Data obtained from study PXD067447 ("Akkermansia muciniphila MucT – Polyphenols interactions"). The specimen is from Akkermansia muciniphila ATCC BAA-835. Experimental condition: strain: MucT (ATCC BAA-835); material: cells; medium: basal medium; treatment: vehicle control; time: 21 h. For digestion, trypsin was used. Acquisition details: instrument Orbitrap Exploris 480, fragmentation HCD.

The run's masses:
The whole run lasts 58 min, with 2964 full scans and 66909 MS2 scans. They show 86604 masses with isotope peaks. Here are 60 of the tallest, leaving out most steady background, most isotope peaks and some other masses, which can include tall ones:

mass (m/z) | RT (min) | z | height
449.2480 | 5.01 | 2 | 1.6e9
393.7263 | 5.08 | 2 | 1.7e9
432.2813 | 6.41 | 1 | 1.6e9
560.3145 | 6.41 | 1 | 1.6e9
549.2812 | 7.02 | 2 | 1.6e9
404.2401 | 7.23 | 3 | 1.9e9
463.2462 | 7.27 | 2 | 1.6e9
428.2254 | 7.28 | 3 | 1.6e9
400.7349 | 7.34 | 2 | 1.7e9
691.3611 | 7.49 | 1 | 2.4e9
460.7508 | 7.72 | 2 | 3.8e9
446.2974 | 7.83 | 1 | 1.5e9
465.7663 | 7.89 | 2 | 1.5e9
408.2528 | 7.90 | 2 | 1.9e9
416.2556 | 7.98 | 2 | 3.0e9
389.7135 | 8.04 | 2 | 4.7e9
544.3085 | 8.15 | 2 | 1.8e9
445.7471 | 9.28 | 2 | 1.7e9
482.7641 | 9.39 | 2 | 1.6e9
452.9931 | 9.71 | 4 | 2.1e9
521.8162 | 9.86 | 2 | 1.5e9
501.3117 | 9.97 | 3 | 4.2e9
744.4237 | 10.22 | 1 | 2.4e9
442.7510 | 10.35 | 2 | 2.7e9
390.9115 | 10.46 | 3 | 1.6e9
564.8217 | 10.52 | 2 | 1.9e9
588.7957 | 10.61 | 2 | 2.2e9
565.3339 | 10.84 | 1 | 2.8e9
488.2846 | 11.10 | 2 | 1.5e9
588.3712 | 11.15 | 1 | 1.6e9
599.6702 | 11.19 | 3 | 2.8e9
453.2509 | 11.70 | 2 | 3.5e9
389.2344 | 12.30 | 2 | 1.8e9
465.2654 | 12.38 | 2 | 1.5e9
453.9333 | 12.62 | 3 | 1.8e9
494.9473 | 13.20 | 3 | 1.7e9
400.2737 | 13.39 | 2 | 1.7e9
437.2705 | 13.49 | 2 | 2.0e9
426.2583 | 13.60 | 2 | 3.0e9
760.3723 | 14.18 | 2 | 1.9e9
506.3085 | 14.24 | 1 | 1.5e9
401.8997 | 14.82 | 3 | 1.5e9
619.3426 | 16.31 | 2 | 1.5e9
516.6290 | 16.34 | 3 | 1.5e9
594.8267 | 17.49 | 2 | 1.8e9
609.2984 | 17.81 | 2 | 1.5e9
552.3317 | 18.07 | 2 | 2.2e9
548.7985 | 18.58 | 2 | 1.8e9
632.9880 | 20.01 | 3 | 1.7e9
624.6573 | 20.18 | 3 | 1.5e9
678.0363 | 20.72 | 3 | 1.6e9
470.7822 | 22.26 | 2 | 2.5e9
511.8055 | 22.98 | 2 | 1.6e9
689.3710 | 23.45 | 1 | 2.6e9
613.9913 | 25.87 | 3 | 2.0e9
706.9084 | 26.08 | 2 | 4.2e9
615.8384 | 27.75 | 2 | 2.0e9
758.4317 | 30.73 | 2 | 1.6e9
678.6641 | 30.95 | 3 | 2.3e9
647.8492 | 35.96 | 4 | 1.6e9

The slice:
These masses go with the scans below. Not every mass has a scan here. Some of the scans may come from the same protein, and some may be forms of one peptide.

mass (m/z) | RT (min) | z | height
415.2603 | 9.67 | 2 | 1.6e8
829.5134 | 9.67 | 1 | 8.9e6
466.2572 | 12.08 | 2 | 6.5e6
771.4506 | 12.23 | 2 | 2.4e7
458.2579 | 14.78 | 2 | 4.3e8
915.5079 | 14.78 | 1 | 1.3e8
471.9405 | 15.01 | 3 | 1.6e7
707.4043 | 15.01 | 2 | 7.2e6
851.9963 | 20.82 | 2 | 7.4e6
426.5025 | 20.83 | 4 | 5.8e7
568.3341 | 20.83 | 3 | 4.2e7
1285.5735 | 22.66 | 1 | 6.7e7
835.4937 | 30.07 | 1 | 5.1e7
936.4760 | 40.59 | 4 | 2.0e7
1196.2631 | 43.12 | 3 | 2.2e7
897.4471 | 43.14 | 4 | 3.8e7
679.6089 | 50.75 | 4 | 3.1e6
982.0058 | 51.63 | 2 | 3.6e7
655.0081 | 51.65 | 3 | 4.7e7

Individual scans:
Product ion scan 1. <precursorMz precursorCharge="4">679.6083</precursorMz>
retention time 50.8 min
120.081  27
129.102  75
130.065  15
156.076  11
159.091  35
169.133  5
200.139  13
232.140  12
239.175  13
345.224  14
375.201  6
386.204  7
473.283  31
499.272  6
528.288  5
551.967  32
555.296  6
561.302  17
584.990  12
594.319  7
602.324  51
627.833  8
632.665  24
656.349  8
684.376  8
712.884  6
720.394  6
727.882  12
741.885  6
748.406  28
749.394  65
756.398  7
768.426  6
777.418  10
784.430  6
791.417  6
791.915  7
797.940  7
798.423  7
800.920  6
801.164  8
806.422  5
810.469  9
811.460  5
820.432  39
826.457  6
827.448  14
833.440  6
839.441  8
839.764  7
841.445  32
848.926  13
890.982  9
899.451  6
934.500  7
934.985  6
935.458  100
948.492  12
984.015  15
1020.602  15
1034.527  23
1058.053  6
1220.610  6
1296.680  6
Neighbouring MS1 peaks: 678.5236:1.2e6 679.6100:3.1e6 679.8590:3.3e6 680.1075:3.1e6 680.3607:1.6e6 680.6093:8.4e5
Peak labels: [(232.140, "y2"), (345.224, "y3"), (473.283, "y4"), (602.324, "y5"), (749.394, "y6"), (375.201, "y6++"), (820.432, "y7"), (935.458, "y8"), (1034.527, "y9"), (1220.610, "y10"), (200.139, "b2"), (386.204, "b4"), (499.272, "b9++"), (627.833, "b11++"), (684.376, "b12++"), (712.884, "b13++"), (748.406, "b14++"), (841.445, "b15++"), (561.302, "b15+++"), (890.982, "b16++"), (594.319, "b16+++"), (948.492, "b17++"), (632.665, "b17+++"), (984.015, "b18++"), (656.349, "b18+++"), (120.081, "Imm-F"), (159.091, "Imm-W")]
Top candidate: AKADNPRLMKEIGAWVDAFEQLGR
How sure: 99%
Protein: Hyalurononglucosaminidase (Amuc_0052, B2ULA9)

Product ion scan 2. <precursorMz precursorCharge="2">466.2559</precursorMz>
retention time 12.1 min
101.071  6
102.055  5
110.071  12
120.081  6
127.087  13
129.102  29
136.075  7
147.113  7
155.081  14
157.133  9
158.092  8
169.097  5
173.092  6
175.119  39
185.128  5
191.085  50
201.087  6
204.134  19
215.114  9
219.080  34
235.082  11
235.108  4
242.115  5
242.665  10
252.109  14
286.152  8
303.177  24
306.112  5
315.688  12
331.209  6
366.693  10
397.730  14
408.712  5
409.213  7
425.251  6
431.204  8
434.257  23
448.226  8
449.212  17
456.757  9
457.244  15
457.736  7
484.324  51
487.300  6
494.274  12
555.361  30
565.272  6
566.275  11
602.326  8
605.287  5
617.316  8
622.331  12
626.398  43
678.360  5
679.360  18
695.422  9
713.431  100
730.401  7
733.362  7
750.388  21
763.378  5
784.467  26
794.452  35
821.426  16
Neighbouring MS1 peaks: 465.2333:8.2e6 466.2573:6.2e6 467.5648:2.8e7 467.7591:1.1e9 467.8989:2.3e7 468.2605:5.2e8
Peak labels: [(175.119, "y1"), (484.324, "y4"), (242.665, "y4++"), (555.361, "y5"), (626.398, "y6"), (713.431, "y7"), (784.467, "y8"), (219.080, "b2"), (306.112, "b3"), (158.092, "y1-NH3"), (695.422, "y7-H2O"), (155.081, "b2-CH4SO"), (242.115, "b3-CH4SO"), (191.085, "a2"), (434.257, "p-CH4SO++"), (169.097, "internal AP")]
Top candidate: M(ox)ASAAPVIR
How sure: 99%
Protein: Hyalurononglucosaminidase (Amuc_0052, B2ULA9)

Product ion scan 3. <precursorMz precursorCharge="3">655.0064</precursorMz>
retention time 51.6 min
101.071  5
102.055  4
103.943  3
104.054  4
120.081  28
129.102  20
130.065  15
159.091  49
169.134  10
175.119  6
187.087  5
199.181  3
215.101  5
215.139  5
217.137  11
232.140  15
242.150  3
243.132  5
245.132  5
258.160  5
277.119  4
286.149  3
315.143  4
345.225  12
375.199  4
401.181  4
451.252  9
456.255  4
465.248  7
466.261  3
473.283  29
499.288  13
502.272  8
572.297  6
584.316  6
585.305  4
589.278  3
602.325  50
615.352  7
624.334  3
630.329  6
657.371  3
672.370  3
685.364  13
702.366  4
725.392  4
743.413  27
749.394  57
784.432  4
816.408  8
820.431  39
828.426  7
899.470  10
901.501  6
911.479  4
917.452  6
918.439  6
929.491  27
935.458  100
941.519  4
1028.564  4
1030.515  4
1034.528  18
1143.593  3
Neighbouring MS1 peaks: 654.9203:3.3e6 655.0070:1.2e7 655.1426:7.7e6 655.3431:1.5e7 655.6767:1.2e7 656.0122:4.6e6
Compared with scan 1, this peptide measures about 752.41 Da lighter. Shared peaks include that scan's y3, y4, y5, y6, y6++, y7, y8 and y9. Moved by the same mass, divided by the ion's charge: scan 1's b15++ to 465.248 (b8++ here), b17++ to 572.297 (b10++ here).
Peak labels: [(175.119, "y1"), (232.140, "y2"), (345.225, "y3"), (473.283, "y4"), (602.325, "y5"), (749.394, "y6"), (375.199, "y6++"), (820.431, "y7"), (935.458, "y8"), (1034.528, "y9"), (245.132, "b2"), (502.272, "b4"), (615.352, "b5"), (672.370, "b6"), (743.413, "b7"), (929.491, "b8"), (465.248, "b8++"), (1028.564, "b9"), (1143.593, "b10"), (572.297, "b10++"), (456.255, "y4-NH3"), (584.316, "y5-H2O"), (585.305, "y5-NH3"), (917.452, "y8-H2O"), (918.439, "y8-NH3"), (911.479, "b8-H2O"), (217.137, "a2"), (901.501, "a8"), (215.101, "internal VD"), (215.139, "internal EI-CO"), (242.150, "internal QL"), (243.132, "internal EI"), (277.119, "internal FE"), (315.143, "internal GAW"), (401.181, "internal WVD"), (101.071, "Imm-Q"), (102.055, "Imm-E"), (104.054, "Imm-M"), (120.081, "Imm-F"), (159.091, "Imm-W")]
Top candidate: LMKEIGAWVDAFEQLGR
How sure: 99%
Protein: Hyalurononglucosaminidase (Amuc_0052, B2ULA9)

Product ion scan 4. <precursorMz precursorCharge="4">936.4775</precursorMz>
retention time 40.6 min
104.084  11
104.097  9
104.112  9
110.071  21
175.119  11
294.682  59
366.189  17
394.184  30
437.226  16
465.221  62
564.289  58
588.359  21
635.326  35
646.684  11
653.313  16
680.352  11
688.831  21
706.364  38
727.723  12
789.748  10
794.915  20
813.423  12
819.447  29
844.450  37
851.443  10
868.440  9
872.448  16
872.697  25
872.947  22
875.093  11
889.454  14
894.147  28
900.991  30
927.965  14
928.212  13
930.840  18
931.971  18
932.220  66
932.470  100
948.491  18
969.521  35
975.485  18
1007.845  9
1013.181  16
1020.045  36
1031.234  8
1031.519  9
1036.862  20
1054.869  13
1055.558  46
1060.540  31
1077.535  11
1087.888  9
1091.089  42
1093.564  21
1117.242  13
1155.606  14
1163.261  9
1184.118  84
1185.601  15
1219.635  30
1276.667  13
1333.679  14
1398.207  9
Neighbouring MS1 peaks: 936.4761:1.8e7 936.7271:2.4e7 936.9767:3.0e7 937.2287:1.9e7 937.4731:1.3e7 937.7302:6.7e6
Peak labels: [(175.119, "y1"), (588.359, "y5"), (294.682, "y5++"), (794.915, "y15++"), (844.450, "y16++"), (900.991, "y17++"), (969.521, "y18++"), (646.684, "y18+++"), (1020.045, "y19++"), (1055.558, "y20++"), (1091.089, "y21++"), (727.723, "y21+++"), (1155.606, "y22++"), (1184.118, "y23++"), (789.748, "y23+++"), (1219.635, "y24++"), (813.423, "y24+++"), (1276.667, "y25++"), (851.443, "y25+++"), (1333.679, "y26++"), (889.454, "y26+++"), (1398.207, "y27++"), (932.470, "y27+++"), (975.485, "y28+++"), (1013.181, "y29+++"), (1036.862, "y30+++"), (1060.540, "y31+++"), (1093.564, "y32+++"), (1117.242, "y33+++"), (872.448, "y34++++"), (394.184, "b4"), (465.221, "b5"), (564.289, "b6"), (635.326, "b7"), (706.364, "b8"), (819.447, "b9"), (948.491, "b10"), (1077.535, "b11"), (653.313, "b13++"), (688.831, "b14++"), (366.189, "a4"), (437.226, "a5"), (931.971, "p-H2O++++"), (932.220, "p-NH3++++"), (110.071, "Imm-H"), (872.697, "y34++++ 13C"), (872.947, "y34++++ 13C2")]
Top candidate: AGQHAVAALEENNAGEAATHLVQATQALAAMDGISRR
How sure: 99%
Protein: Hyalurononglucosaminidase (Amuc_0052, B2ULA9)

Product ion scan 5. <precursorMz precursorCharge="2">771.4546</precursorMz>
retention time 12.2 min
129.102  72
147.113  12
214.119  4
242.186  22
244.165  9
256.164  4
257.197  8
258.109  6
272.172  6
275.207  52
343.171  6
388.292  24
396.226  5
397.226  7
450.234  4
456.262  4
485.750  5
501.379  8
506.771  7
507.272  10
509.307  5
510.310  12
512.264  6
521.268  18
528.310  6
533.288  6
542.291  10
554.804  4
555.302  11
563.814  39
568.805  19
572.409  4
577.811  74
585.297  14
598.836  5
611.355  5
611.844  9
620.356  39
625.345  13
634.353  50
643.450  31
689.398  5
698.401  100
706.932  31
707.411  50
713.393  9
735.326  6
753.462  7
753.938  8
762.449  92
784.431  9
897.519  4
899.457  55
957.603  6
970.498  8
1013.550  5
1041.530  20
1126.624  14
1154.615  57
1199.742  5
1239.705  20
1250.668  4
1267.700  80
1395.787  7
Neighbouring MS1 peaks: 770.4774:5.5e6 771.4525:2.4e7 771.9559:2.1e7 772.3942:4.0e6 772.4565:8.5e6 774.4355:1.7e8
Peak labels: [(147.113, "y1"), (275.207, "y2"), (388.292, "y3"), (501.379, "y4"), (572.409, "y5"), (643.450, "y6"), (957.603, "y9"), (1199.742, "y11"), (706.932, "y13++"), (343.171, "b3"), (585.297, "b5"), (713.393, "b6"), (784.431, "b7"), (899.457, "b8"), (450.234, "b8++"), (970.498, "b9"), (485.750, "b9++"), (1041.530, "b10"), (521.268, "b10++"), (1154.615, "b11"), (577.811, "b11++"), (1267.700, "b12"), (634.353, "b12++"), (1395.787, "b13"), (698.401, "b13++"), (129.102, "y1-H2O"), (257.197, "y2-H2O"), (512.264, "b10-H2O++"), (568.805, "b11-H2O++"), (1250.668, "b12-NH3"), (625.345, "b12-H2O++"), (689.398, "b13-H2O++"), (1126.624, "a11"), (1239.705, "a12"), (762.449, "p-H2O++"), (242.186, "internal LK"), (256.164, "internal AAL"), (258.109, "internal ADA")]
Top candidate: EGRIEKADAALLKK
How sure: 99%
Protein: Hyalurononglucosaminidase (Amuc_0052, B2ULA9)

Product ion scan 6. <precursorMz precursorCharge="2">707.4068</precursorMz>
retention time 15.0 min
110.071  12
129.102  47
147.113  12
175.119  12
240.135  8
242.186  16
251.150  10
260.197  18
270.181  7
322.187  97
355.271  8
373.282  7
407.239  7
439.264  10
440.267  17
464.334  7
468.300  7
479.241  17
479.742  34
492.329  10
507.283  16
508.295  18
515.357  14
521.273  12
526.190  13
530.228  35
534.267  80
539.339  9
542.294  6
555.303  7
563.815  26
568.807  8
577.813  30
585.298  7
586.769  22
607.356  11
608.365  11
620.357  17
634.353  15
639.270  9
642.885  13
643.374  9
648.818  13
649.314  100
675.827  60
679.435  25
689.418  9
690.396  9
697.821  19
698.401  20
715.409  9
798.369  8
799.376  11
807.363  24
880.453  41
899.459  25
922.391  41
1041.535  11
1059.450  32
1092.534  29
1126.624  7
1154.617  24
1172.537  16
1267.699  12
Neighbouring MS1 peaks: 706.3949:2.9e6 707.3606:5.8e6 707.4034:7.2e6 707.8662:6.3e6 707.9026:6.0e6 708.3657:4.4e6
Compared with scan 5, the neutral mass is about 128.10 Da lighter. The peaks in common include that scan's b8, b10, b10++, b11, b11++, b12, b12++ and y1. Moved by the same mass, divided by the ion's charge: that scan's y3 to 260.197 (y2 here), y4 to 373.282 (y3 here), y6 to 515.357 (y5 here), y13++ to 642.885 (y12++ here).
Peak labels: [(147.113, "y1"), (260.197, "y2"), (373.282, "y3"), (515.357, "y5"), (642.885, "y12++"), (585.298, "b5"), (899.459, "b8"), (1041.535, "b10"), (521.273, "b10++"), (1154.617, "b11"), (577.813, "b11++"), (1267.699, "b12"), (634.353, "b12++"), (129.102, "y1-H2O"), (568.807, "b11-H2O++"), (1126.624, "a11"), (698.401, "p-H2O++")]
Top candidate: EGRIEKADAALLK
How sure: 98%
Protein: Hyalurononglucosaminidase (Amuc_0052, B2ULA9)
Likely also present: LKLHDSADPDFR (2+), giving y1 175.119, b2 242.186, y2 322.187, b3 355.271, b4 492.329, y4 534.267, b5 607.356, y7 807.363, b8 880.453, y8 922.391, y9 1059.450, b10 1092.534, y10 1172.537

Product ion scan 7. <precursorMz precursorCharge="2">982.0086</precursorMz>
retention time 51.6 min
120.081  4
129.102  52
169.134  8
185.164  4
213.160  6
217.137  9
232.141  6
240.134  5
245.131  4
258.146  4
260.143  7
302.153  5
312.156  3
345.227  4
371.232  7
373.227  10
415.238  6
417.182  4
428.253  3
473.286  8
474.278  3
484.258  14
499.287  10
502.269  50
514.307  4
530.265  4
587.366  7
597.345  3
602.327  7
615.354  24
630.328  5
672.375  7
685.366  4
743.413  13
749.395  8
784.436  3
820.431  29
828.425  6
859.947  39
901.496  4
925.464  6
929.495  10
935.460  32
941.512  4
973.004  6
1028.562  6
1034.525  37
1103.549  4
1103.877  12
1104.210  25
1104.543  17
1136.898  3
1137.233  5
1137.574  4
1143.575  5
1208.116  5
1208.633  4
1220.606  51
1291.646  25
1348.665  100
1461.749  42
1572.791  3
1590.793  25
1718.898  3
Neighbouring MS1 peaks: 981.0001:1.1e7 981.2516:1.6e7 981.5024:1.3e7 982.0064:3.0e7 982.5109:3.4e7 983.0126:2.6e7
The same neutral mass as scan 3, in a different charge state and at about the same time. The peaks in common include that scan's y2, y3, y4, y5, y6, y7, y8 and y9.
Peak labels: [(232.141, "y2"), (345.227, "y3"), (473.286, "y4"), (602.327, "y5"), (749.395, "y6"), (820.431, "y7"), (935.460, "y8"), (1034.525, "y9"), (1220.606, "y10"), (1291.646, "y11"), (1348.665, "y12"), (1461.749, "y13"), (1590.793, "y14"), (1718.898, "y15"), (859.947, "y15++"), (925.464, "y16++"), (245.131, "b2"), (373.227, "b3"), (502.269, "b4"), (615.354, "b5"), (672.375, "b6"), (743.413, "b7"), (929.495, "b8"), (1028.562, "b9"), (1572.791, "y14-H2O"), (484.258, "b4-H2O"), (597.345, "b5-H2O"), (217.137, "a2"), (474.278, "a4"), (901.496, "a8"), (973.004, "p-H2O++"), (240.134, "internal KE-H2O"), (258.146, "internal KE"), (260.143, "internal MK"), (371.232, "internal KEI"), (428.253, "internal KEIG"), (120.081, "Imm-F")]
Top candidate: LMKEIGAWVDAFEQLGR
How sure: 99%
Protein: Hyalurononglucosaminidase (Amuc_0052, B2ULA9)

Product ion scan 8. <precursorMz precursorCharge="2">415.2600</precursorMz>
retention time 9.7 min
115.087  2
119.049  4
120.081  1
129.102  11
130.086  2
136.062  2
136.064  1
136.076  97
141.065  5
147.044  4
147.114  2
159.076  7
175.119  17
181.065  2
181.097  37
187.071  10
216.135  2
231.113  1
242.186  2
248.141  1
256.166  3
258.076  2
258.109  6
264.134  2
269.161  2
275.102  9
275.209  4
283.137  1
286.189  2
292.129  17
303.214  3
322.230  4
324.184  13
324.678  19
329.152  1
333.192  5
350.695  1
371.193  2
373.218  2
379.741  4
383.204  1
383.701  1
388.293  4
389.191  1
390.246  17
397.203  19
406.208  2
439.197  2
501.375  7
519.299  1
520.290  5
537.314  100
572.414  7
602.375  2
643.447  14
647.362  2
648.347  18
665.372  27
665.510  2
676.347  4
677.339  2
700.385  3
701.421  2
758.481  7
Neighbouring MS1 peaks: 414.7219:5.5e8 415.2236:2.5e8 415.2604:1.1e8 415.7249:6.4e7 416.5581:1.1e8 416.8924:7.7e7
Relative to scan 5, the neutral mass is about 712.39 Da lighter. Recurring here: that scan's y1, y2, y3, y4, y5 and y6. Shifted by that mass: that scan's b8 to 187.071 (b2 here), b9 to 258.109 (b3 here).
Peak labels: [(147.114, "y1"), (275.209, "y2"), (388.293, "y3"), (501.375, "y4"), (572.414, "y5"), (643.447, "y6"), (322.230, "y6++"), (758.481, "y7"), (379.741, "y7++"), (187.071, "b2"), (258.109, "b3"), (329.152, "b4"), (129.102, "y1-H2O"), (130.086, "y1-NH3"), (159.076, "a2")]
Top candidate: ADAALLKK
How sure: 90%
Protein: Hyalurononglucosaminidase (Amuc_0052, B2ULA9)

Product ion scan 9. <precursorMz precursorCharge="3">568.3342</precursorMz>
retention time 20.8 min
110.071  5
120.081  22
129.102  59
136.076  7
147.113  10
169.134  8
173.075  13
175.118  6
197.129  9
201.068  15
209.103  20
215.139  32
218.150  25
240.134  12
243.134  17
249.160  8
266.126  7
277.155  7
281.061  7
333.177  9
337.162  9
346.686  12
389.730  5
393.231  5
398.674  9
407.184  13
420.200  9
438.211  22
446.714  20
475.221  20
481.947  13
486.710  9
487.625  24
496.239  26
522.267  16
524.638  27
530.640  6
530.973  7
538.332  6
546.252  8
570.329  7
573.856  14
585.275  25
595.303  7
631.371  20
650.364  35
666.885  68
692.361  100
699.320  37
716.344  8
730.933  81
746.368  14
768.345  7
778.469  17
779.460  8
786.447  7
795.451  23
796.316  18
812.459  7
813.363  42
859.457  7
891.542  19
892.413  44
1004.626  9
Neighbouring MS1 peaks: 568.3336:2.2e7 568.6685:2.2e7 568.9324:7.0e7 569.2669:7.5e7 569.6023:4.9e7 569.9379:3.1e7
Peak labels: [(175.118, "y1"), (393.231, "y3"), (522.267, "y4"), (650.364, "y5"), (778.469, "y6"), (389.730, "y6++"), (891.542, "y7"), (1004.626, "y8"), (538.332, "y9++"), (573.856, "y10++"), (631.371, "y11++"), (666.885, "y12++"), (730.933, "y13++"), (487.625, "y13+++"), (795.451, "y14++"), (530.640, "y14+++"), (243.134, "b2"), (812.459, "b8"), (786.447, "y14-H2O++"), (215.139, "a2"), (120.081, "Imm-F"), (530.973, "y14+++ 13C")]
Top candidate: IEKADAALLKKEFAR
How sure: 99%
Protein: Hyalurononglucosaminidase (Amuc_0052, B2ULA9)
Likely also present: AHGATFNNPCPVYDAK (3+), giving y1 147.113, b2 209.103, y2 218.150, b3 266.126, y3 333.177, b4 337.162, b5 438.211, y4 496.239, b6 585.275, y6 692.361, b7 699.320, b8 813.363

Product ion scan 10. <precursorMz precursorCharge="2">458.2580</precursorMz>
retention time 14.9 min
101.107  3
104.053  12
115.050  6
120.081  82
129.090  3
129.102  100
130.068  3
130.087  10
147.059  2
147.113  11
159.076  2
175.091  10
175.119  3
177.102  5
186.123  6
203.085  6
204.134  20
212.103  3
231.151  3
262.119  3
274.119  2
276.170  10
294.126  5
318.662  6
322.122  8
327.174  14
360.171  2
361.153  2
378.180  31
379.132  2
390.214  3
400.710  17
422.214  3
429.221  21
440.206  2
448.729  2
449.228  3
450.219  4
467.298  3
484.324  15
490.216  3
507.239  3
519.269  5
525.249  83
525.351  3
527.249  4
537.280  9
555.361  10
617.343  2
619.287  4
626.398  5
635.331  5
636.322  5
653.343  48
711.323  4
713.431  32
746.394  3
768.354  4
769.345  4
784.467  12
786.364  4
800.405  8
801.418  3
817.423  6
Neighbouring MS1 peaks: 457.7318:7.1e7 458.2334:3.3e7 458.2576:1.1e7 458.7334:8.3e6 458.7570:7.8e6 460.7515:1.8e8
Against scan 2, this peptide measures about 16.00 Da lighter. The peaks in common include that scan's y1, y4, y5, y6, y7 and y8. Moved by the same mass: scan 2's b2 to 203.085.
Peak labels: [(175.119, "y1"), (484.324, "y4"), (555.361, "y5"), (626.398, "y6"), (713.431, "y7"), (784.467, "y8"), (203.085, "b2"), (361.153, "b4"), (467.298, "y4-NH3"), (175.091, "a2"), (262.119, "a3"), (104.053, "Imm-M")]
Top candidate: MASAAPVIR
How sure: 99%
Protein: Hyalurononglucosaminidase (Amuc_0052, B2ULA9)

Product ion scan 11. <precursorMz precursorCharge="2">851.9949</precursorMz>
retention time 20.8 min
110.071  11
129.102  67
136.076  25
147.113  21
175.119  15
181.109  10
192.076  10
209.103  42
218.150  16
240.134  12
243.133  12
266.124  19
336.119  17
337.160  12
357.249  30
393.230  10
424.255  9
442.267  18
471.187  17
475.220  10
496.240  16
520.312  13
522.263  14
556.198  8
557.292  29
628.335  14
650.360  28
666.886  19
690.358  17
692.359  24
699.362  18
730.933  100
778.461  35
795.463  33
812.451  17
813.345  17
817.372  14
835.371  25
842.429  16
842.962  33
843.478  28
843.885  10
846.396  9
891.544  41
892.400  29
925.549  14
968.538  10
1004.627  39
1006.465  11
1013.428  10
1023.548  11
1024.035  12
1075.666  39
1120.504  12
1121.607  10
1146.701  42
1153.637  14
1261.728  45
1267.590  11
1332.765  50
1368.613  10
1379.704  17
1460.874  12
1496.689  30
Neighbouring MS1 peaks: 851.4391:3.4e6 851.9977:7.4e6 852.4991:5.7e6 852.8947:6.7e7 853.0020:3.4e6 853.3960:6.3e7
Same neutral mass as scan 9, at another charge and at about the same time. The peaks in common include that scan's y4, y5, y6, y7, y8, y12++, y13++ and y14++.
Peak labels: [(175.119, "y1"), (393.230, "y3"), (522.263, "y4"), (650.360, "y5"), (778.461, "y6"), (891.544, "y7"), (1004.627, "y8"), (1075.666, "y9"), (1146.701, "y10"), (1261.728, "y11"), (1332.765, "y12"), (666.886, "y12++"), (1460.874, "y13"), (730.933, "y13++"), (795.463, "y14++"), (243.133, "b2"), (442.267, "b4"), (557.292, "b5"), (628.335, "b6"), (699.362, "b7"), (812.451, "b8"), (925.549, "b9"), (424.255, "b4-H2O"), (843.478, "p-NH3++")]
Top candidate: IEKADAALLKKEFAR
How sure: 99%
Protein: Hyalurononglucosaminidase (Amuc_0052, B2ULA9)
Likely also present: AHGATFNNPCPVYDAK (2+), giving y1 147.113, b2 209.103, y2 218.150, b3 266.124, b4 337.160, y4 496.240, y6 692.359, y9 1006.465, b10 1013.428, y10 1120.504, y14 1496.689

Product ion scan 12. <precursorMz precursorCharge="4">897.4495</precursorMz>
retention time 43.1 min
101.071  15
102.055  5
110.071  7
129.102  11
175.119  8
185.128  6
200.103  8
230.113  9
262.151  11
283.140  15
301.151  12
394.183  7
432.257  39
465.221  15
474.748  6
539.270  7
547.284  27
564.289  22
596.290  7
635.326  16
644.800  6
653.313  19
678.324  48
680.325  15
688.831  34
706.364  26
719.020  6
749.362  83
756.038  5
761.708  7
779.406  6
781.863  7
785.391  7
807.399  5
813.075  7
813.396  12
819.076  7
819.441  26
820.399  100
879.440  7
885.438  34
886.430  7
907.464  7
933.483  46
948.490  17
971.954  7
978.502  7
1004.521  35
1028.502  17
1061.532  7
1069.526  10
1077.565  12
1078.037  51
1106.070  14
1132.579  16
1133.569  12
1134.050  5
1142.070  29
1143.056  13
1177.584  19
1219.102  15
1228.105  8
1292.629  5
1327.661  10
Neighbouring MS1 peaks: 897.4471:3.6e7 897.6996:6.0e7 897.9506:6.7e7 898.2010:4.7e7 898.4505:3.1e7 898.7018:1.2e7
Compared with scan 4, this peptide measures about 156.11 Da lighter. Shared peaks include that scan's b6, b7, b8, b9, b10, b13++, b14++ and y1. Moved by the same mass, divided by the ion's charge: that scan's y5 to 432.257 (y4 here), y23++ to 1106.070 (y22++ here).
Peak labels: [(175.119, "y1"), (262.151, "y2"), (432.257, "y4"), (547.284, "y5"), (678.324, "y6"), (749.362, "y7"), (820.399, "y8"), (933.483, "y9"), (1004.521, "y10"), (1132.579, "y11"), (1106.070, "y22++"), (394.183, "b4"), (465.221, "b5"), (564.289, "b6"), (635.326, "b7"), (706.364, "b8"), (819.441, "b9"), (948.490, "b10"), (474.748, "b10++"), (539.270, "b11++"), (596.290, "b12++"), (653.313, "b13++"), (688.831, "b14++"), (781.863, "b16++"), (971.954, "b20++"), (1028.502, "b21++"), (1078.037, "b22++"), (719.020, "b22+++"), (1142.070, "b23++"), (761.708, "b23+++"), (1177.584, "b24++"), (785.391, "b24+++"), (1228.105, "b25++"), (819.076, "b25+++"), (1327.661, "b27++"), (885.438, "b27+++"), (644.800, "b13-NH3++"), (680.325, "b14-NH3++"), (1069.526, "b22-NH3++"), (1219.102, "b25-H2O++"), (101.071, "a2"), (185.128, "internal AL"), (200.103, "internal QA"), (230.113, "internal TQ"), (283.140, "internal QAT-H2O"), (301.151, "internal QAT"), (102.055, "Imm-E"), (110.071, "Imm-H")]
Top candidate: AGQHAVAALEENNAGEAATHLVQATQALAAMDGISR
How sure: 99%
Protein: Hyalurononglucosaminidase (Amuc_0052, B2ULA9)

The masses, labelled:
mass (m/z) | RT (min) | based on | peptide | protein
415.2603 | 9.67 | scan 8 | ADAALLKK | Hyalurononglucosaminidase (B2ULA9)
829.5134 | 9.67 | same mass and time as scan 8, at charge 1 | ADAALLKK | Hyalurononglucosaminidase (B2ULA9)
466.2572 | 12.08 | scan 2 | M(ox)ASAAPVIR | Hyalurononglucosaminidase (B2ULA9)
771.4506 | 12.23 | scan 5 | EGRIEKADAALLKK | Hyalurononglucosaminidase (B2ULA9)
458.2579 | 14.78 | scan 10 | MASAAPVIR | Hyalurononglucosaminidase (B2ULA9)
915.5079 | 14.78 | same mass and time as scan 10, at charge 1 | MASAAPVIR | Hyalurononglucosaminidase (B2ULA9)
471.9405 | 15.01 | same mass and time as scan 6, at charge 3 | EGRIEKADAALLK | Hyalurononglucosaminidase (B2ULA9)
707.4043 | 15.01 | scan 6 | EGRIEKADAALLK | Hyalurononglucosaminidase (B2ULA9)
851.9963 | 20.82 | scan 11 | IEKADAALLKKEFAR | Hyalurononglucosaminidase (B2ULA9)
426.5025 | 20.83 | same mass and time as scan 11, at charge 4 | IEKADAALLKKEFAR | Hyalurononglucosaminidase (B2ULA9)
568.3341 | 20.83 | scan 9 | IEKADAALLKKEFAR | Hyalurononglucosaminidase (B2ULA9)
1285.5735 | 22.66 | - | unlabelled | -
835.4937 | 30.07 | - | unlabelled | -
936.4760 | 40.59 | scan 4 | AGQHAVAALEENNAGEAATHLVQATQALAAMDGISRR | Hyalurononglucosaminidase (B2ULA9)
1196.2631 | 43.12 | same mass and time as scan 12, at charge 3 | AGQHAVAALEENNAGEAATHLVQATQALAAMDGISR | Hyalurononglucosaminidase (B2ULA9)
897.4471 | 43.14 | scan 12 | AGQHAVAALEENNAGEAATHLVQATQALAAMDGISR | Hyalurononglucosaminidase (B2ULA9)
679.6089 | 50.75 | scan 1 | AKADNPRLMKEIGAWVDAFEQLGR | Hyalurononglucosaminidase (B2ULA9)
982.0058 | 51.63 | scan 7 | LMKEIGAWVDAFEQLGR | Hyalurononglucosaminidase (B2ULA9)
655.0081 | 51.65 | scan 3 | LMKEIGAWVDAFEQLGR | Hyalurononglucosaminidase (B2ULA9)

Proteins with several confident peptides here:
- Scans 1, 2, 3, 4, 5, 6, 7, 8, 9, 10, 11 and 12: 9 peptides of Hyalurononglucosaminidase (Amuc_0052, B2ULA9). These scans cover residues 457-544 of its 953 residues.